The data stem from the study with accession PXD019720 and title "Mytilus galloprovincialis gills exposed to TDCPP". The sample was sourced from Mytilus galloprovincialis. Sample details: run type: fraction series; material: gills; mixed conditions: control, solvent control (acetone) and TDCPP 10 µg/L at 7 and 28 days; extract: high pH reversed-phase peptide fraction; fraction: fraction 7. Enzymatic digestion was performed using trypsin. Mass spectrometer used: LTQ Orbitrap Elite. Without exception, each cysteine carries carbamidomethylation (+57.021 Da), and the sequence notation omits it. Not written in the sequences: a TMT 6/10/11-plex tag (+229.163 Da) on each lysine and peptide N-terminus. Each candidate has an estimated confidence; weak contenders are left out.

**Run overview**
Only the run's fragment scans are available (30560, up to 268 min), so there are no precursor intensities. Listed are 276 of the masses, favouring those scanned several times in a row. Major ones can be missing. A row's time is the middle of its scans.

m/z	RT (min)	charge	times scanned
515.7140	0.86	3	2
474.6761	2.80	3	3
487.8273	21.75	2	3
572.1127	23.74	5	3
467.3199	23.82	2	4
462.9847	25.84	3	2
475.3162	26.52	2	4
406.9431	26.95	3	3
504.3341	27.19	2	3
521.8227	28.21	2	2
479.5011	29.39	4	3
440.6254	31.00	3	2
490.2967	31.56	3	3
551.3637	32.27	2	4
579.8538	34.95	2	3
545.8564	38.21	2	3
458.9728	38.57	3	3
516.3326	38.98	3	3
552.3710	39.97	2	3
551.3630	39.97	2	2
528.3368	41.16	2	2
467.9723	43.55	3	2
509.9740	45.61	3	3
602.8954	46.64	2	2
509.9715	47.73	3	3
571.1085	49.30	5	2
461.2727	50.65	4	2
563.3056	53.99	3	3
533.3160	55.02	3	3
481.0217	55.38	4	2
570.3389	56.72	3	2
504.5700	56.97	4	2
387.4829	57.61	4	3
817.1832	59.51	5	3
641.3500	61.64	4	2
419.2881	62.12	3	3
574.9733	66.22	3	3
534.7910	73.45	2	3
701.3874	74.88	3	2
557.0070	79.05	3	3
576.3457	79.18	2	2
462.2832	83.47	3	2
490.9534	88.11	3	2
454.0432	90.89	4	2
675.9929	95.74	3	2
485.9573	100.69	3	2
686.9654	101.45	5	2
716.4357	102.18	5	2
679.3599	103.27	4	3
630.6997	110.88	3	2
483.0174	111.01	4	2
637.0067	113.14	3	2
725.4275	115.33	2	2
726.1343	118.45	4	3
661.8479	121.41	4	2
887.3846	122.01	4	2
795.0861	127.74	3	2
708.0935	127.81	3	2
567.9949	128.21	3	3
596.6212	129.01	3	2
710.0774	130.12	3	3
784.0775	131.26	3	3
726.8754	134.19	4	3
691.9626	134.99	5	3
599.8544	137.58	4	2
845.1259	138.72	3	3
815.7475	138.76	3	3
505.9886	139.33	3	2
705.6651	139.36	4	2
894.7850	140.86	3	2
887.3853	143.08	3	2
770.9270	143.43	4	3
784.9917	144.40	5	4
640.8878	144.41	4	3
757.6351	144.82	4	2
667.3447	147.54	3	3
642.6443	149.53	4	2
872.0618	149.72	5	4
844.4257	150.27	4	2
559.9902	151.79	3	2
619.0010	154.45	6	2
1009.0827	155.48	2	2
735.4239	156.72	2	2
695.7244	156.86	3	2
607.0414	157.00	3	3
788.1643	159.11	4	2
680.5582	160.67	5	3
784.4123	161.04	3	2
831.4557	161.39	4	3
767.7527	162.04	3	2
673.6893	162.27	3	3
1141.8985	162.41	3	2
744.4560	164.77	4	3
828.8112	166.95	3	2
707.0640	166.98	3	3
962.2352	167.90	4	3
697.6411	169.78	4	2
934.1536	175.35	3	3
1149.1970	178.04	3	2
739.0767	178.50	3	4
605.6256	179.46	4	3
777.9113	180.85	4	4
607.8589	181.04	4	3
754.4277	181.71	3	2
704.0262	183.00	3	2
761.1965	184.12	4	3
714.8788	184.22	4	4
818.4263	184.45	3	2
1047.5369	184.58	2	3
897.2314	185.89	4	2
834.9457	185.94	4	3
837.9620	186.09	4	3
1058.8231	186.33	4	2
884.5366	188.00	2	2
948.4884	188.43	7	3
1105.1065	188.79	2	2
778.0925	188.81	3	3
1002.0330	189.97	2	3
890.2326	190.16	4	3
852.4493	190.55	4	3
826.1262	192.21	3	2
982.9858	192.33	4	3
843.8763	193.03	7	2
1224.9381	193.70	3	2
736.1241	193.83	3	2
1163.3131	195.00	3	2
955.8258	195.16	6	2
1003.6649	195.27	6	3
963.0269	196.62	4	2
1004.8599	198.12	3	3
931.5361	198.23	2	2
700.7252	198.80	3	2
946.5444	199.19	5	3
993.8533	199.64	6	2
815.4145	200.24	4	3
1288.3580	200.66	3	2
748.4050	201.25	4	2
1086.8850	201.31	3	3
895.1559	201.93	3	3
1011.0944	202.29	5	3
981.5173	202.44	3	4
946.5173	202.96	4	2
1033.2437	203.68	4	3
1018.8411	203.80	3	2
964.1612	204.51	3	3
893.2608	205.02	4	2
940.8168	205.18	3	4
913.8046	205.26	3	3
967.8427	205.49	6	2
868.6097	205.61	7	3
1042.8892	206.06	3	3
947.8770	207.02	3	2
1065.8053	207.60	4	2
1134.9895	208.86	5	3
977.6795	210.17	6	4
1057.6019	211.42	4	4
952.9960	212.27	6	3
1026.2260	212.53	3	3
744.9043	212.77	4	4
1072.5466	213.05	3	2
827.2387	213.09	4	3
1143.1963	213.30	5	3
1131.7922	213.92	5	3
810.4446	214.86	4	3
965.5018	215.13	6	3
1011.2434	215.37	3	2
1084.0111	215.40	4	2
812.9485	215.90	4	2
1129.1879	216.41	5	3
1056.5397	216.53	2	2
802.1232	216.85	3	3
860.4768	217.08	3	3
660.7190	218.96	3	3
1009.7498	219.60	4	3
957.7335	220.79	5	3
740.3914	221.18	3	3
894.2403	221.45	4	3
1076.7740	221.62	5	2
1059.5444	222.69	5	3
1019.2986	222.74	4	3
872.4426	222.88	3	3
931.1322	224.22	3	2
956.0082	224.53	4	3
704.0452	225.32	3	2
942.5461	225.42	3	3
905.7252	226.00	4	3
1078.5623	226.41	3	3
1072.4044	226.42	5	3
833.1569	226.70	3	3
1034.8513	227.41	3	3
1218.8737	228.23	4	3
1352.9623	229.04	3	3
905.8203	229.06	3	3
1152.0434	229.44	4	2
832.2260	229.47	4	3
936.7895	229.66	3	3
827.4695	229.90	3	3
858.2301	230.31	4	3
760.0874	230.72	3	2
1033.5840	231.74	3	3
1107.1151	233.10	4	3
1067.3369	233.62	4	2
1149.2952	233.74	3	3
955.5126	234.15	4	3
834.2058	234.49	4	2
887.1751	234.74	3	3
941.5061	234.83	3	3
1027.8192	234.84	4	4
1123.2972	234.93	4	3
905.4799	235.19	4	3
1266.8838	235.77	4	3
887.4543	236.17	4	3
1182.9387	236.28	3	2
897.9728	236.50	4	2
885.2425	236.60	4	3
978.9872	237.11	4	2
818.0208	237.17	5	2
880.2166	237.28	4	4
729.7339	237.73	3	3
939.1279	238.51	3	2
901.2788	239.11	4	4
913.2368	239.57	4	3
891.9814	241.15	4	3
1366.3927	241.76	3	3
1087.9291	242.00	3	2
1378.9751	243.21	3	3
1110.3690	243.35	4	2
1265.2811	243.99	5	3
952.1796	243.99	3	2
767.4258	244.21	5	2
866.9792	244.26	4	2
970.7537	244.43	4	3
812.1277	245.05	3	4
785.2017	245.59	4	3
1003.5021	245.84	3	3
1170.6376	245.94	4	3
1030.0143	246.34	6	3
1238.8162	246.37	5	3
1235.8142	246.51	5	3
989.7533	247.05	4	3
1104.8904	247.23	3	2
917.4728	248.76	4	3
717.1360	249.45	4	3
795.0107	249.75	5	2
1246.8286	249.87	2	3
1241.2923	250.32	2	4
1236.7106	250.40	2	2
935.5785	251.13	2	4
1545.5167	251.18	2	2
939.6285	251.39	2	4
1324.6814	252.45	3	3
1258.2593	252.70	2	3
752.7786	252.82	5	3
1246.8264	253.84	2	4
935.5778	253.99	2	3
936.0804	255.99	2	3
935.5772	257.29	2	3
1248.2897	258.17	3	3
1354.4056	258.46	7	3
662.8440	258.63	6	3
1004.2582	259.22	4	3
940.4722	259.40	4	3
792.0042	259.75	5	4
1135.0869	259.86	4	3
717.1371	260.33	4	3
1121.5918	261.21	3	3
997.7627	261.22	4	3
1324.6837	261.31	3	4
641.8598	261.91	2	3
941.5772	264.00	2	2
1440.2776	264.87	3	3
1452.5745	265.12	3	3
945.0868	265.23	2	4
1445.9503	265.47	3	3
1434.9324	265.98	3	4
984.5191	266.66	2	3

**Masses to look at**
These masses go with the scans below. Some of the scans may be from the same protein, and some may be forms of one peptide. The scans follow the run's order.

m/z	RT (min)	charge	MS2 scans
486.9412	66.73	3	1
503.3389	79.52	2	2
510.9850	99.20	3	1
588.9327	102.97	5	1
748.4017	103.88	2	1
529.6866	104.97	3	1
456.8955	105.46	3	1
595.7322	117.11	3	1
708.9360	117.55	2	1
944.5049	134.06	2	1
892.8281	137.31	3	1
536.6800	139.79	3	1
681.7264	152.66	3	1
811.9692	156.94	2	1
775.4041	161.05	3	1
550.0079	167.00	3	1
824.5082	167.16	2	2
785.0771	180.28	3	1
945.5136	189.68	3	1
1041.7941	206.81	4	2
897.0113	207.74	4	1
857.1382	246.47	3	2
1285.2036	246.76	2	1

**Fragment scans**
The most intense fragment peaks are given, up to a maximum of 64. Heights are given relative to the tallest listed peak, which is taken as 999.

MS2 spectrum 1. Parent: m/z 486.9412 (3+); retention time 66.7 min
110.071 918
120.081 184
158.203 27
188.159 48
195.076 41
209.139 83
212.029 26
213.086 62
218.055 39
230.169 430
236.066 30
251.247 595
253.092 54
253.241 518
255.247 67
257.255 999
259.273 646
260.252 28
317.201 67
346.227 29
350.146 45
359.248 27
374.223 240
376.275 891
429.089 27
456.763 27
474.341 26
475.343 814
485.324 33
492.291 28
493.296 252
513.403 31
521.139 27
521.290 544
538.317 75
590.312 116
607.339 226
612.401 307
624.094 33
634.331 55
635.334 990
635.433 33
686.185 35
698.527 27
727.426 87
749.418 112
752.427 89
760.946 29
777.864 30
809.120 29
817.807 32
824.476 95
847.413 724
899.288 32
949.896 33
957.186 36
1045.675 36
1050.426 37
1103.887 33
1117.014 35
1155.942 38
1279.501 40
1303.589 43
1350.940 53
First choice: SGFNPDHVK
ID confidence: very high
Not ruled out: -
Fragment matches:
376.28  y1
475.34  y2
612.40  y3
727.43  y4
824.48  y5
317.20  b1
374.22  b2
521.29  b3
635.33  b4
847.41  b6
359.25  y1-NH3
346.23  a2
493.30  a3
607.34  a4
213.09  int PD
253.09  int DH
350.15  int PDH
110.07  immonium H
120.08  immonium F
230.17  tag ion

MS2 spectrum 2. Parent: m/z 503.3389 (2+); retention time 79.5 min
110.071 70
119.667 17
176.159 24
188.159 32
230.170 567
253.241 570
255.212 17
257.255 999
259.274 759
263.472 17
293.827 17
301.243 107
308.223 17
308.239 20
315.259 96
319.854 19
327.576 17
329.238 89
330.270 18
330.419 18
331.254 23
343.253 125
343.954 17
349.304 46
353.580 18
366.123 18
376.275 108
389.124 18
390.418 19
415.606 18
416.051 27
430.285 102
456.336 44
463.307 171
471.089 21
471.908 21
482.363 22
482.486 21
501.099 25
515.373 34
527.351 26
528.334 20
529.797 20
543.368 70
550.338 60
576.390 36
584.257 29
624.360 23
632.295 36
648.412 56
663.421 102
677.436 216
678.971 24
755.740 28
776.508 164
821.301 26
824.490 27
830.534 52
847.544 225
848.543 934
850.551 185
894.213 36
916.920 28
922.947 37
First choice: unassigned

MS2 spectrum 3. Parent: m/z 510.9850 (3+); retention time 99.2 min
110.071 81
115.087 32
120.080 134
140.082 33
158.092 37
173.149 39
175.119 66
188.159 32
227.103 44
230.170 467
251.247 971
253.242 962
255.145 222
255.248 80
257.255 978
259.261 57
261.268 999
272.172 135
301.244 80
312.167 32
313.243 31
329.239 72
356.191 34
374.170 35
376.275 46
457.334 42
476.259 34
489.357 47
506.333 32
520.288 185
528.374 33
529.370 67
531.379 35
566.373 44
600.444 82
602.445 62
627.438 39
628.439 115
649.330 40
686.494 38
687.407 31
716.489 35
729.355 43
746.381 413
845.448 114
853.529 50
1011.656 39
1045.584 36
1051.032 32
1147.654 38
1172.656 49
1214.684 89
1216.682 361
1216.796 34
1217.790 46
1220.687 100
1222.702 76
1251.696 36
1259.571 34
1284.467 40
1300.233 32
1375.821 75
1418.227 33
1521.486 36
First choice: VKVPEFTPR
ID confidence: very high
Not ruled out: -
Fragment matches:
175.12  y1
272.17  y2
520.29  y4
649.33  y5
746.38  y6
845.45  y7
329.24  b1
686.49  b2
1011.66  b5
506.33  b5(2+)
158.09  y1-NH3
255.15  y2-NH3
356.19  y3-NH3
729.36  y6-NH3
301.24  a1
120.08  immonium F
230.17  tag ion

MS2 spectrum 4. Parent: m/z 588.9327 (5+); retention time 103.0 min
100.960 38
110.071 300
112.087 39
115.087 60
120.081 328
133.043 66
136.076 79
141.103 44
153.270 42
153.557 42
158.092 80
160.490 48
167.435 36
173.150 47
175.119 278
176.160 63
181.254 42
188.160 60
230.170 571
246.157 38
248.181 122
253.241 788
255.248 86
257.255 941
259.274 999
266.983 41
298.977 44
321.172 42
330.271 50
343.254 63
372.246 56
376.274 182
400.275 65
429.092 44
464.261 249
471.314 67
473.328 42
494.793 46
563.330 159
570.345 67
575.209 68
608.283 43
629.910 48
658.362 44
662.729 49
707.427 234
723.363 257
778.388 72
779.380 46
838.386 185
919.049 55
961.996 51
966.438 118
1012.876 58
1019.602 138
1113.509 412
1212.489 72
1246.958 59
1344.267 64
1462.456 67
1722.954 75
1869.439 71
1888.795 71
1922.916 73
First choice: KALTTERPKDFQDCVAFAR
ID confidence: very high
Not ruled out: -
Fragment matches:
175.12  y1
246.16  y2
464.26  y4
563.33  y5
723.36  y6
838.39  y7
966.44  y8
1113.51  y9
629.91  b7(2+)
158.09  y1-NH3
570.35  int PKD
112.09  immonium R-NH3
120.08  immonium F
133.04  immonium C(cam)
230.17  tag ion

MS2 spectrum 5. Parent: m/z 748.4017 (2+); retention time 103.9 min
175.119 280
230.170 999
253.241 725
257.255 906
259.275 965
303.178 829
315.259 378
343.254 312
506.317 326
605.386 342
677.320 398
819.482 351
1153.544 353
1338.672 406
First choice: IYVVDTGTDQR
ID confidence: very high
Not ruled out: -
Fragment matches:
175.12  y1
303.18  y2
677.32  y6
1153.54  y10
343.25  b1
506.32  b2
605.39  b3
819.48  b5
315.26  a1
230.17  tag ion

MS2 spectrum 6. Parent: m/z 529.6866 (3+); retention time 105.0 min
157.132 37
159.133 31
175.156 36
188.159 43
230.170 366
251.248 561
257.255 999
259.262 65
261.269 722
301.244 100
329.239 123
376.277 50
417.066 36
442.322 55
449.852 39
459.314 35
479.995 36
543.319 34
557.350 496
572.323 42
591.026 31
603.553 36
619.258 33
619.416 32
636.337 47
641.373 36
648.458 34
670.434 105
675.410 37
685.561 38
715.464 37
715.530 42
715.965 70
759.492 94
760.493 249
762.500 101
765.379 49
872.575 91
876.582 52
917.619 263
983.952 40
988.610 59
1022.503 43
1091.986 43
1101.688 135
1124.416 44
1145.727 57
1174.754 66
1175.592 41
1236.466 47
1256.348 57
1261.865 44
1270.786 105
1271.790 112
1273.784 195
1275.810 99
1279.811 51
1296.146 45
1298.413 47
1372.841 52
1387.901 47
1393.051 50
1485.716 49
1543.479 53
First choice: VIDIPSKK
ID confidence: high
Not ruled out: -
Fragment matches:
376.28  y1
917.62  y4
459.31  y4(2+)
1145.73  y6
329.24  b1
442.32  b2
557.35  b3
670.43  b4
301.24  a1
230.17  tag ion

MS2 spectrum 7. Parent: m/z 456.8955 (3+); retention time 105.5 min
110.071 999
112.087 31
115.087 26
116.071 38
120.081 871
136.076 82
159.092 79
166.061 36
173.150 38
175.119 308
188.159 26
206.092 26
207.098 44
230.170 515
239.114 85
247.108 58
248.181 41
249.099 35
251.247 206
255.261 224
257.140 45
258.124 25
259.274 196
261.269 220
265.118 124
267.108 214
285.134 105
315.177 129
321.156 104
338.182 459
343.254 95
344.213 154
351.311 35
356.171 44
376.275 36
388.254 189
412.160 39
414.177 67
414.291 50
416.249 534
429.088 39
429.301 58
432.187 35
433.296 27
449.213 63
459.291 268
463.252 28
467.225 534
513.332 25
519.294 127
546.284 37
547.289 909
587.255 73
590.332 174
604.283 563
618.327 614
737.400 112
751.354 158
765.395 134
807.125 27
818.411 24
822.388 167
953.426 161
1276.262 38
First choice: WMAFHEYR
ID confidence: very high
Not ruled out: -
Fragment matches:
175.12  y1
338.18  y2
467.23  y3
604.28  y4
751.35  y5
822.39  y6
953.43  y7
416.25  b1
547.29  b2
618.33  b3
765.40  b4
321.16  y2-NH3
449.21  y3-H2O
587.26  y4-NH3
388.25  a1
519.29  a2
590.33  a3
737.40  a4
239.11  int HE-CO
249.10  int HE-H2O
257.14  int FH-CO
267.11  int HE
285.13  int FH
356.17  int AFH
414.18  int FHE
110.07  immonium H
112.09  immonium R-NH3
120.08  immonium F
136.08  immonium Y
159.09  immonium W
230.17  tag ion

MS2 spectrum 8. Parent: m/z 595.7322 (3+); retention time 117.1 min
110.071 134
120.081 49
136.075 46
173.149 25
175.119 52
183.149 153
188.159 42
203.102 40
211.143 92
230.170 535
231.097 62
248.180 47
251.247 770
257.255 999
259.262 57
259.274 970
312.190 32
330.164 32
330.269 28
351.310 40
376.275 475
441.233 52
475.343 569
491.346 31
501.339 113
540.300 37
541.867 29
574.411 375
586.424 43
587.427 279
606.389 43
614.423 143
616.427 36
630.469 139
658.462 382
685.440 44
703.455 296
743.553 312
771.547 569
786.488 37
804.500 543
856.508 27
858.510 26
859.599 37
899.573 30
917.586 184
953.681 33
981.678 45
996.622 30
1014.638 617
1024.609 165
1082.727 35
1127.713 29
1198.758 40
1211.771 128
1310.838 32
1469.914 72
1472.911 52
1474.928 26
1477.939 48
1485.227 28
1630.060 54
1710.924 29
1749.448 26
First choice: KALPLTEVVK
ID confidence: very high
Not ruled out: -
Fragment matches:
376.28  y1
475.34  y2
574.41  y3
703.46  y4
804.50  y5
917.59  y6
1014.64  y7
1127.71  y8
1198.76  y9
587.43  b1
658.46  b2
771.55  b3
981.68  b5
491.35  b5(2+)
1082.73  b6
541.87  b6(2+)
1211.77  b7
606.39  b7(2+)
1310.84  b8
685.44  y4-H2O
786.49  y5-H2O
899.57  y6-H2O
996.62  y7-H2O
630.47  a2
743.55  a3
183.15  int LP-CO
203.10  int TE-CO
211.14  int LP
231.10  int TE
312.19  int PLT
330.16  int TEV
441.23  int PLTE
540.30  int PLTEV
230.17  tag ion

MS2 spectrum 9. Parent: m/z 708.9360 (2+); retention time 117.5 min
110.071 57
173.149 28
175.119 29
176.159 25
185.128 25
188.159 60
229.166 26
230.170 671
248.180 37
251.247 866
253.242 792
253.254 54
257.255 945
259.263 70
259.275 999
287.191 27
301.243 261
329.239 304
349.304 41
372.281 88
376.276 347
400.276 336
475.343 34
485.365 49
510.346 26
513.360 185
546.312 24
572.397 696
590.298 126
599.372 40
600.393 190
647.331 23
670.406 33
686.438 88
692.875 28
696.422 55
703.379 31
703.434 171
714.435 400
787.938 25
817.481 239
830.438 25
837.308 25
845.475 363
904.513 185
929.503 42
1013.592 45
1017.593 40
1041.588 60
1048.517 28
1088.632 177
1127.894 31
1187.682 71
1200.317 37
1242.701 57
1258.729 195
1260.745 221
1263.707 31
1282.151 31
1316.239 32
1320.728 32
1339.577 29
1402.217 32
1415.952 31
First choice: VALSNMPVK
ID confidence: very high
Not ruled out: -
Fragment matches:
376.28  y1
475.34  y2
572.40  y3
703.43  y4
817.48  y5
904.51  y6
1017.59  y7
1088.63  y8
329.24  b1
400.28  b2
513.36  b3
600.39  b4
714.44  b5
845.48  b6
1041.59  b8
696.42  b5-H2O
301.24  a1
372.28  a2
485.37  a3
686.44  a5
185.13  int AL
230.17  tag ion

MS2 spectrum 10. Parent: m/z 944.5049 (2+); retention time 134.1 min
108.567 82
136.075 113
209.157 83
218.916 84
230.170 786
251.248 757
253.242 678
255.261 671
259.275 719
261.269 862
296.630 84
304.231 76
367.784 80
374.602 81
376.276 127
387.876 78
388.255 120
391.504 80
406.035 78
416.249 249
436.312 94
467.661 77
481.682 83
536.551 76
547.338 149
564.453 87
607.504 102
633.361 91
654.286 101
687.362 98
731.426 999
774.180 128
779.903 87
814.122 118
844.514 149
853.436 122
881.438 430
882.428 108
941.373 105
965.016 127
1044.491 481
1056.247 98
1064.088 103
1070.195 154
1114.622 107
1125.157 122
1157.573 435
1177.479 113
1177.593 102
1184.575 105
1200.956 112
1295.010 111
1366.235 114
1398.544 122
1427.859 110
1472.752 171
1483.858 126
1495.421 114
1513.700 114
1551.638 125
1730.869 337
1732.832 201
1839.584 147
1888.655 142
First choice: WTGSGYYLPSGNK
ID confidence: very high
Not ruled out: -
Fragment matches:
376.28  y1
547.34  y3
731.43  y5
844.51  y6
1472.75  y12
416.25  b1
881.44  b6
1044.49  b7
1157.57  b8
388.26  a1
853.44  a6
136.08  immonium Y
230.17  tag ion

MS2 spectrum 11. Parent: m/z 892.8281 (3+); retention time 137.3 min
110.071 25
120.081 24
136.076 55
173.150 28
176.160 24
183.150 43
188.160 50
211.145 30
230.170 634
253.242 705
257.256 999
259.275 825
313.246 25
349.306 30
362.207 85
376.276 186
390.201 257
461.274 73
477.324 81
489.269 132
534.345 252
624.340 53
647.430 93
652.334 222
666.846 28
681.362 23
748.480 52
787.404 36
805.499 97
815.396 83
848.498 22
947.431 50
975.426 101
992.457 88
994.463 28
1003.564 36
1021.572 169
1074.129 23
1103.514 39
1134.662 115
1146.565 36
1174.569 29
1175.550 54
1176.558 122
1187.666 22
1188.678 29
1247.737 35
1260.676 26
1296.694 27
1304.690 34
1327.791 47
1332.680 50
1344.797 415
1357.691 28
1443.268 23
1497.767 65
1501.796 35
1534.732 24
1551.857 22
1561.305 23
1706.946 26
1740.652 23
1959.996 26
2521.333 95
First choice: CVYYCKPLLESGTLGTK
ID confidence: very high
Not ruled out: -
Fragment matches:
376.28  y1
477.32  y2
534.35  y3
647.43  y4
748.48  y5
805.50  y6
1021.57  y8
1134.66  y9
1247.74  y10
1344.80  y11
390.20  b1
489.27  b2
652.33  b3
815.40  b4
975.43  b5
1332.68  b6
666.85  b6(2+)
1003.56  y8-H2O
362.21  a1
461.27  a2
624.34  a3
787.40  a4
947.43  a5
1304.69  a6
681.36  int YCK
136.08  immonium Y
230.17  tag ion

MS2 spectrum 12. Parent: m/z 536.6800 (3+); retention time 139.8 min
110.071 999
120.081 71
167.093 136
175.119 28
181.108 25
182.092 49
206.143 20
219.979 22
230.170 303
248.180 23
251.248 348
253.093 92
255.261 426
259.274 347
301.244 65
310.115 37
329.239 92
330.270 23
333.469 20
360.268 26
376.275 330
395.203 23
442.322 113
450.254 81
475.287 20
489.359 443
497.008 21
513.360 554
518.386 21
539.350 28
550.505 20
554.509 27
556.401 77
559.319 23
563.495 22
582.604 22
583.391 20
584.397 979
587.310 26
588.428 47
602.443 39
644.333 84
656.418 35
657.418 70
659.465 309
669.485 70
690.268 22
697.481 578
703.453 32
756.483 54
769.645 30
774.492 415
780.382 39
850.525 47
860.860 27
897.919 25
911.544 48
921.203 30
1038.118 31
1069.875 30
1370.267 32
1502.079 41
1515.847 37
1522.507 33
First choice: VLAALHDGILK
ID confidence: very high
Not ruled out: -
Fragment matches:
376.28  y1
489.36  y2
602.44  y3
659.47  y4
774.49  y5
911.54  y6
329.24  b1
442.32  b2
513.36  b3
584.40  b4
697.48  b5
475.29  b7(2+)
756.48  y5-H2O
301.24  a1
556.40  a4
669.49  a5
253.09  int HD
310.12  int HDG
110.07  immonium H
230.17  tag ion

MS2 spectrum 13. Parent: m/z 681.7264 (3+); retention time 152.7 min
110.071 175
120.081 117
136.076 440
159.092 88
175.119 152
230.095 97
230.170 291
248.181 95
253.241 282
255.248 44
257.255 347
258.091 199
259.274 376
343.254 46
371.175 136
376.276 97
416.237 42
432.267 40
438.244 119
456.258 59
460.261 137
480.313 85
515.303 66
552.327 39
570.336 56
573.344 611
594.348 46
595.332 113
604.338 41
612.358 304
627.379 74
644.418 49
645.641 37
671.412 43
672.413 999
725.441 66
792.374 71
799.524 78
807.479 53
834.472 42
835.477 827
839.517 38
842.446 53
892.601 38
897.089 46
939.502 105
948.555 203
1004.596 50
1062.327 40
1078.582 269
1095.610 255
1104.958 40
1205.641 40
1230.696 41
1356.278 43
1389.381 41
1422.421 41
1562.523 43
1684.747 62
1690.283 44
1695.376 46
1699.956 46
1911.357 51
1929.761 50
First choice: ETLVYIPCIIPPSRR
ID confidence: very high
Not ruled out: -
Fragment matches:
175.12  y1
515.30  y4
612.36  y5
725.44  y6
1095.61  y9
460.26  b2
573.34  b3
672.41  b4
835.48  b5
948.56  b6
1205.64  b8
594.35  y5-H2O
595.33  y5-NH3
1078.58  y9-NH3
834.47  y14-NH3(2+)
432.27  a2
644.42  a4
807.48  a5
230.10  int PC-CO
258.09  int PC
371.18  int IPC
438.24  int PPSR
136.08  immonium Y
230.17  tag ion

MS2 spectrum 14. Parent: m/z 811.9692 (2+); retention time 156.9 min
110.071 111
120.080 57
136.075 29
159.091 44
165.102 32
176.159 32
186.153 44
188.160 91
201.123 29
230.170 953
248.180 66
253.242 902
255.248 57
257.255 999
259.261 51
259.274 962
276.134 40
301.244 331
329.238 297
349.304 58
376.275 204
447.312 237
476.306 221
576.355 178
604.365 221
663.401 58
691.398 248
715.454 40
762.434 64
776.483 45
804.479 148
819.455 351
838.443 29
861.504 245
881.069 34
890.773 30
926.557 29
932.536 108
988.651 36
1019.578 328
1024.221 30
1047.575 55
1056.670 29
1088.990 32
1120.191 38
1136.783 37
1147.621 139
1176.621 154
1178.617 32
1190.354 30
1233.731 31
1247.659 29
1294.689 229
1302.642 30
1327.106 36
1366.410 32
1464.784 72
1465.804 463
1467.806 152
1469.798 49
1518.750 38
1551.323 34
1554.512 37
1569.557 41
First choice: VFQSLGWEAK
ID confidence: very high
Not ruled out: -
Fragment matches:
376.28  y1
447.31  y2
576.36  y3
762.43  y4
819.46  y5
932.54  y6
1019.58  y7
1147.62  y8
1294.69  y9
329.24  b1
476.31  b2
604.37  b3
691.40  b4
804.48  b5
861.50  b6
1047.58  b7
1176.62  b8
1247.66  b9
301.24  a1
663.40  a4
776.48  a5
120.08  immonium F
159.09  immonium W
230.17  tag ion

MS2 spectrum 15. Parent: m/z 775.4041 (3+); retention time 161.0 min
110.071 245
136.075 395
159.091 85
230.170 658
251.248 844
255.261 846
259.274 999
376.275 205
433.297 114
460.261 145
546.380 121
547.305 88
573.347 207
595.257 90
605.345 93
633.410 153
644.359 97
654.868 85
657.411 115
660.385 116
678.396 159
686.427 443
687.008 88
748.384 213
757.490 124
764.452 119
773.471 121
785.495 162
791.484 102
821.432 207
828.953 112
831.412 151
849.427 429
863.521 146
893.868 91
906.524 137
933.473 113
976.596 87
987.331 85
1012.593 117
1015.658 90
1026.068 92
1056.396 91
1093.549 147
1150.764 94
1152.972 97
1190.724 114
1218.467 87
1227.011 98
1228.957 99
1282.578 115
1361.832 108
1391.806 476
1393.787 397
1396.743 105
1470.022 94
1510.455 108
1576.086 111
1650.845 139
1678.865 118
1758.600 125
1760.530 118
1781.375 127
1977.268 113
First choice: GPYNSTPFYNYLSGTGK
ID confidence: very high
Not ruled out: -
Fragment matches:
376.28  y1
433.30  y2
678.40  y5
791.48  y6
547.31  b3
748.38  b5
849.43  b6
1093.55  b8
573.35  y4-H2O
660.39  y5-H2O
773.47  y6-H2O
831.41  b6-H2O
821.43  a6
136.08  immonium Y
230.17  tag ion

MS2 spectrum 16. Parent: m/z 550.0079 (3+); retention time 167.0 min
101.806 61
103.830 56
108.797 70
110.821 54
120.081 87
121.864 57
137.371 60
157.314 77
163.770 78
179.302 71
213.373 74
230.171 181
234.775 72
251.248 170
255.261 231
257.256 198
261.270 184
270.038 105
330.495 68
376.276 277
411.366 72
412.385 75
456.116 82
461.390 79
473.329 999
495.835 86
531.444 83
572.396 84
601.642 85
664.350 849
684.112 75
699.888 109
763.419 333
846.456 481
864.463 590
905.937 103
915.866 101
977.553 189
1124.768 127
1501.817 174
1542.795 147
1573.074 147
First choice: ATFDVTLVVPK
ID confidence: very high
Not ruled out: -
Fragment matches:
376.28  y1
473.33  y2
572.40  y3
664.35  b4
763.42  b5
864.46  b6
977.55  b7
846.46  b6-H2O
120.08  immonium F
230.17  tag ion

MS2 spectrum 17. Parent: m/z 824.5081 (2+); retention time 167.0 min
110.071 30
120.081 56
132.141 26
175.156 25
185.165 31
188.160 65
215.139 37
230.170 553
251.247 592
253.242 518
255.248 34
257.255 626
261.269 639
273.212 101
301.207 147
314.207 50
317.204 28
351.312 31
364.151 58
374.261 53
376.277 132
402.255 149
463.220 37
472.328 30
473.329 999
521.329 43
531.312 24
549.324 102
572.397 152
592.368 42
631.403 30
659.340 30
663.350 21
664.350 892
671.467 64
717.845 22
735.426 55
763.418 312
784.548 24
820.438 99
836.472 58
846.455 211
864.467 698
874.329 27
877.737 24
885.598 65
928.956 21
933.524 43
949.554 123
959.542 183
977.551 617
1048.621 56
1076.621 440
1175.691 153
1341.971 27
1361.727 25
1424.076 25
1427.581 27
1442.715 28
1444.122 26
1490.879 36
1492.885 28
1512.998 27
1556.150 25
The same neutral mass as scan 16, in a different charge state and at about the same time. The peaks in common include scan 16's b4, b5, b6, b7, y1, y2 and y3.
First choice: ATFDVTLVVPK
ID confidence: very high
Not ruled out: -
Fragment matches:
376.28  y1
473.33  y2
572.40  y3
671.47  y4
784.55  y5
885.60  y6
301.21  b1
402.26  b2
549.32  b3
664.35  b4
763.42  b5
864.47  b6
977.55  b7
1076.62  b8
1175.69  b9
531.31  b3-H2O
846.46  b6-H2O
959.54  b7-H2O
273.21  a1
374.26  a2
521.33  a3
735.43  a5
836.47  a6
949.55  a7
1048.62  a8
215.14  int TL
314.21  int VTL
364.15  int TFD
463.22  int TFDV
120.08  immonium F
230.17  tag ion

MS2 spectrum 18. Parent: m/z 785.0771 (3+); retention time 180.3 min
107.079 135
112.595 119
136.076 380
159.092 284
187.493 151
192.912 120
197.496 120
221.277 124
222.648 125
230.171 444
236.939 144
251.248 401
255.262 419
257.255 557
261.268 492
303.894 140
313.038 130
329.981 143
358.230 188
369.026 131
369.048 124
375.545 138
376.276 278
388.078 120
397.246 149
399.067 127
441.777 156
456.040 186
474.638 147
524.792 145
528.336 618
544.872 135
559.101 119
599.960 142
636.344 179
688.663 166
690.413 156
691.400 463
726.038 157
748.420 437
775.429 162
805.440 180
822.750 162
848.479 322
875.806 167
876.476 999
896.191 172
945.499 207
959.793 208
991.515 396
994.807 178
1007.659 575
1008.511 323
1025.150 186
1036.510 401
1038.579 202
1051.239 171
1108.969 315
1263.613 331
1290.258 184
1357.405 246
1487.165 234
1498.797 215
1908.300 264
First choice: QGLYGQCLNVWDWQK
ID confidence: very high
Not ruled out: -
Fragment matches:
376.28  y1
690.41  y3
805.44  y4
991.52  y5
358.23  b1
528.34  b3
691.40  b4
748.42  b5
876.48  b6
1036.51  b7
397.25  b2-H2O
848.48  a6
1008.51  a7
136.08  immonium Y
159.09  immonium W
230.17  tag ion

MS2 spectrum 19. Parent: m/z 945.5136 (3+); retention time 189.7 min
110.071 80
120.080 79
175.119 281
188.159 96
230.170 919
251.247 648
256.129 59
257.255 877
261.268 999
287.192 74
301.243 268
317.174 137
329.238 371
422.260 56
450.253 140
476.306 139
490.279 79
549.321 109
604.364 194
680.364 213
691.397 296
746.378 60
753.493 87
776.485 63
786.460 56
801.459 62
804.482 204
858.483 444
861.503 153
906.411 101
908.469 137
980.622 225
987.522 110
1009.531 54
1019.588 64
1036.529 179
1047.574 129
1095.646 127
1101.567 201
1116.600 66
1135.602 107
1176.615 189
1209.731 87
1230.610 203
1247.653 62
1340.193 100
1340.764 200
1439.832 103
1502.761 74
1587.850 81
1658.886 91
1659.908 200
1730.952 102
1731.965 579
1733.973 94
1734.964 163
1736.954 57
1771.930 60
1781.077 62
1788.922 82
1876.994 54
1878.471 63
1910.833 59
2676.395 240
Relative to scan 14, the neutral mass is about 1211.60 Da heavier. Recurring here: scan 14's b2, b3, b4, b5, b6, b7, b8 and b9. Moved by the same mass: that scan's y1 to 1587.85 (y12 here), y2 to 1658.89 (y13 here).
First choice: VFQSLGWEAKENEGPLTAMLR
ID confidence: very high
Not ruled out: -
Fragment matches:
175.12  y1
490.28  y4
801.46  y7
858.48  y8
987.52  y9
1101.57  y10
1230.61  y11
1587.85  y12
1658.89  y13
329.24  b1
476.31  b2
604.36  b3
691.40  b4
804.48  b5
861.50  b6
1047.57  b7
1176.62  b8
1247.65  b9
1733.97  b11
786.46  b5-H2O
301.24  a1
776.49  a5
1019.59  a7
120.08  immonium F
230.17  tag ion
1734.96  b11 iso1

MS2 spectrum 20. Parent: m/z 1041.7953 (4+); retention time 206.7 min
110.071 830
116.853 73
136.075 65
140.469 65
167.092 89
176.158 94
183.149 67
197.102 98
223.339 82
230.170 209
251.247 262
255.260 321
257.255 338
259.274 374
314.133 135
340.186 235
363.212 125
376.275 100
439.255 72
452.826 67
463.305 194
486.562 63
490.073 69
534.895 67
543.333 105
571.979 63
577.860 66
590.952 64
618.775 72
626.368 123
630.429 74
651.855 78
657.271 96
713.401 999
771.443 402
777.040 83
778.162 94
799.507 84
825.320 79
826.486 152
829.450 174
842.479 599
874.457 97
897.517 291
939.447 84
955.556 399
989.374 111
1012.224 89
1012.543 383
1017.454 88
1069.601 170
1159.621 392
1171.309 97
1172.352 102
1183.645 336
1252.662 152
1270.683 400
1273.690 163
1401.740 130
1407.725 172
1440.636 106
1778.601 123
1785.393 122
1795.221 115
First choice: ALELDALNNSHPIEVPVGHPSEVDEIFDAISYSK
ID confidence: very high
Not ruled out: -
Fragment matches:
376.28  y1
463.31  y2
626.37  y3
713.40  y4
826.49  y5
897.52  y6
1012.54  y7
1159.62  y8
1401.74  y10
543.33  b3
771.44  b5
842.48  b6
955.56  b7
1069.60  b8
1183.65  b9
1270.68  b10
1407.73  b11
1252.66  b10-H2O
314.13  int PSE
340.19  int PIE
439.26  int PIEV
657.27  int PSEVDE
110.07  immonium H
136.08  immonium Y
230.17  tag ion

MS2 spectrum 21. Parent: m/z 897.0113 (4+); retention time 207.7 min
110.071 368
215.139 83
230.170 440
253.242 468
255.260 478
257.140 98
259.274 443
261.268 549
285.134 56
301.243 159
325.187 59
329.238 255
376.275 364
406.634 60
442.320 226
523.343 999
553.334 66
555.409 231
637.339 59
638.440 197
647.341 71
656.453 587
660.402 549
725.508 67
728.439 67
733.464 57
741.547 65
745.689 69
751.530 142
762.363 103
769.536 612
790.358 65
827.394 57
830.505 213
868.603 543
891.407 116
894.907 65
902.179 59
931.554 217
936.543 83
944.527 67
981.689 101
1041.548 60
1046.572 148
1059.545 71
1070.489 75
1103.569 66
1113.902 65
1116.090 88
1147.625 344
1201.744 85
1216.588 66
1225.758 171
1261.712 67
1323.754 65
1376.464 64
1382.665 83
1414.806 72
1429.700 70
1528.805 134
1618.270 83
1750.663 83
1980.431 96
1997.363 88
First choice: VLLTIVLEDCKEPNIEITDTGLHFK
ID confidence: very high
Not ruled out: -
Fragment matches:
376.28  y1
523.34  y2
660.40  y3
830.51  y5
931.55  y6
1046.57  y7
1147.63  y8
329.24  b1
442.32  b2
555.41  b3
656.45  b4
769.54  b5
868.60  b6
981.69  b7
1225.76  b9
936.54  b12(2+)
638.44  b4-H2O
751.53  b5-H2O
1261.71  b18-NH3(2+)
301.24  a1
741.55  a5
215.14  int LT
257.14  int HF-CO
285.13  int HF
325.19  int PNI
647.34  int CKE
762.36  int EDCK
110.07  immonium H
230.17  tag ion

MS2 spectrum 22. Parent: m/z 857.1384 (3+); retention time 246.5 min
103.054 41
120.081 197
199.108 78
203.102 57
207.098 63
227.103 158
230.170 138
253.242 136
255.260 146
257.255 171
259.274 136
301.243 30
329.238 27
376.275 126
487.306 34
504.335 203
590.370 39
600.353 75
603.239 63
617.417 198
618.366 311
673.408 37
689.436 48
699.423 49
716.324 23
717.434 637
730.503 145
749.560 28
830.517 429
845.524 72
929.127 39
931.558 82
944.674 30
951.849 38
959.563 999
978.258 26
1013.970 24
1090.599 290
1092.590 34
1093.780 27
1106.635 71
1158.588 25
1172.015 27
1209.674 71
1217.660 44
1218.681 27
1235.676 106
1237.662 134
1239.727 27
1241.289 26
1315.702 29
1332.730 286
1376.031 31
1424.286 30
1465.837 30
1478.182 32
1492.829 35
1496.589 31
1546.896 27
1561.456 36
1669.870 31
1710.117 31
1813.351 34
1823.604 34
First choice: VSTTVLEMFPEFNDLLQK
ID confidence: very high
Not ruled out: -
Fragment matches:
376.28  y1
504.34  y2
617.42  y3
730.50  y4
845.52  y5
1106.64  y7
1235.68  y8
1332.73  y9
329.24  b1
618.37  b4
717.43  b5
830.52  b6
959.56  b7
1090.60  b8
1237.66  b9
487.31  y2-NH3
1217.66  y8-H2O
1315.70  y9-NH3
600.35  b4-H2O
699.42  b5-H2O
301.24  a1
590.37  a4
689.44  a5
931.56  a7
1209.67  a9
199.11  int PE-CO
203.10  int TT
227.10  int PE
603.24  int PEFND
716.32  int PEFNDL
120.08  immonium F
230.17  tag ion

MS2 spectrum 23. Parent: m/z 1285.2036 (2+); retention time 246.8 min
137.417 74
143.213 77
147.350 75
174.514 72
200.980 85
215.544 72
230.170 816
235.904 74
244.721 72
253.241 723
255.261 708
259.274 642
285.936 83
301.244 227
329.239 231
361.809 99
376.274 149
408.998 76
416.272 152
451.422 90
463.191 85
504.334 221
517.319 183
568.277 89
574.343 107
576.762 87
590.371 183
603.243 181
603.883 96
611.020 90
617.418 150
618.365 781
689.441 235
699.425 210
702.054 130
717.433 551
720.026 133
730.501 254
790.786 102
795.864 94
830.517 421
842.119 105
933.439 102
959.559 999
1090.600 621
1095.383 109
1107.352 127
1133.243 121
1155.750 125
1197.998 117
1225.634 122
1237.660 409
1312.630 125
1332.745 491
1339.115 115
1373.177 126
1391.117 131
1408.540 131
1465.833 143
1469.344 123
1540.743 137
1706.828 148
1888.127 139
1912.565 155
Same neutral mass as scan 22, in a different charge state and at about the same time. Shared peaks include scan 22's b7, b8, b9, y1, y2, y3, y4 and y9.
First choice: VSTTVLEMFPEFNDLLQK
ID confidence: very high
Not ruled out: -
Fragment matches:
376.27  y1
504.33  y2
617.42  y3
730.50  y4
1332.75  y9
329.24  b1
416.27  b2
517.32  b3
618.37  b4
717.43  b5
830.52  b6
959.56  b7
1090.60  b8
1237.66  b9
699.43  b5-H2O
301.24  a1
590.37  a4
689.44  a5
603.24  int PEFND
230.17  tag ion

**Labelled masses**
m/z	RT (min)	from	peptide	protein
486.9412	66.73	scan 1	SGFNPDHVK	Selenium-binding protein 1 (A0A8B6CP85)
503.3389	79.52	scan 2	unknown	-
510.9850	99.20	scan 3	VKVPEFTPR	E1 ubiquitin-activating enzyme (A0A8B6GA99)
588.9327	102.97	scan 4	KALTTERPKDFQDCVAFAR	E1 ubiquitin-activating enzyme (A0A8B6GA99)
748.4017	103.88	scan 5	IYVVDTGTDQR	Selenium-binding protein 1 (A0A8B6CP85)
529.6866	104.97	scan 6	VIDIPSKK	Selenium-binding protein 1 (A0A8B6CP85)
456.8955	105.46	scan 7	WMAFHEYR	Uncharacterized protein (A0A8B6FB62)
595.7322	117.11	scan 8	KALPLTEVVK	E1 ubiquitin-activating enzyme (A0A8B6GA99)
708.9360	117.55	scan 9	VALSNMPVK	Aminopeptidase (A0A8B6D196)
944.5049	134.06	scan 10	WTGSGYYLPSGNK	Uncharacterized protein (A0A8B6FB62)
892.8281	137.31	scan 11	CVYYCKPLLESGTLGTK	E1 ubiquitin-activating enzyme (A0A8B6GA99)
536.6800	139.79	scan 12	VLAALHDGILK	TIR domain-containing protein (A0A8B6CRQ5)
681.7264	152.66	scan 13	ETLVYIPCIIPPSRR	Selenium-binding protein 1 (A0A8B6CP85)
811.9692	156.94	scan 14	VFQSLGWEAK	Aminopeptidase (A0A8B6D196)
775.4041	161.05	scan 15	GPYNSTPFYNYLSGTGK	Uncharacterized protein (A0A8B6FB62)
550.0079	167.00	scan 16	ATFDVTLVVPK	Aminopeptidase (A0A8B6D196)
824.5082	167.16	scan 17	ATFDVTLVVPK	Aminopeptidase (A0A8B6D196)
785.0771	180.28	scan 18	QGLYGQCLNVWDWQK	Selenium-binding protein 1 (A0A8B6CP85)
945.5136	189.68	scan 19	VFQSLGWEAKENEGPLTAMLR	Aminopeptidase (A0A8B6D196)
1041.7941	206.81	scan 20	ALELDALNNSHPIEVPVGHPSEVDEIFDAISYSK	Aminopeptidase (A0A8B6D196)
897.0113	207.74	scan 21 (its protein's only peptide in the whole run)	VLLTIVLEDCKEPNIEITDTGLHFK	Cytosolic prostaglandin-E synthase (A0A8B6CE94) (rests on one peptide)
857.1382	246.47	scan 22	VSTTVLEMFPEFNDLLQK	Reverse transcriptase domain-containing protein (A0A8B6F7C5)
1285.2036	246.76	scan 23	VSTTVLEMFPEFNDLLQK	Reverse transcriptase domain-containing protein (A0A8B6F7C5)

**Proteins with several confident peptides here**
- Scans 1, 5, 6, 13 and 18: 5 peptides of Selenium-binding protein 1 (MGAL_10B044391, A0A8B6CP85). These scans cover residues 22-36, 103-113, 209-232 and 288-295 of its 479 residues.
- Scans 3, 4, 8 and 11: 4 peptides of E1 ubiquitin-activating enzyme (MGAL_10B049942, A0A8B6GA99). These scans cover residues 567-583, 672-690, 774-782 and 990-999 of its 1039 residues.
- Scans 7, 10 and 15: 3 peptides of Uncharacterized protein (MGAL_10B034925, A0A8B6FB62). These scans cover residues 18-34, 51-58 and 122-134 of its 171 residues.
- Scans 9, 14, 16, 17, 19 and 20: 5 peptides of Aminopeptidase (MGAL_10B019629, A0A8B6D196). These scans cover residues 225-235, 238-246, 434-467 and 713-733 of its 939 residues.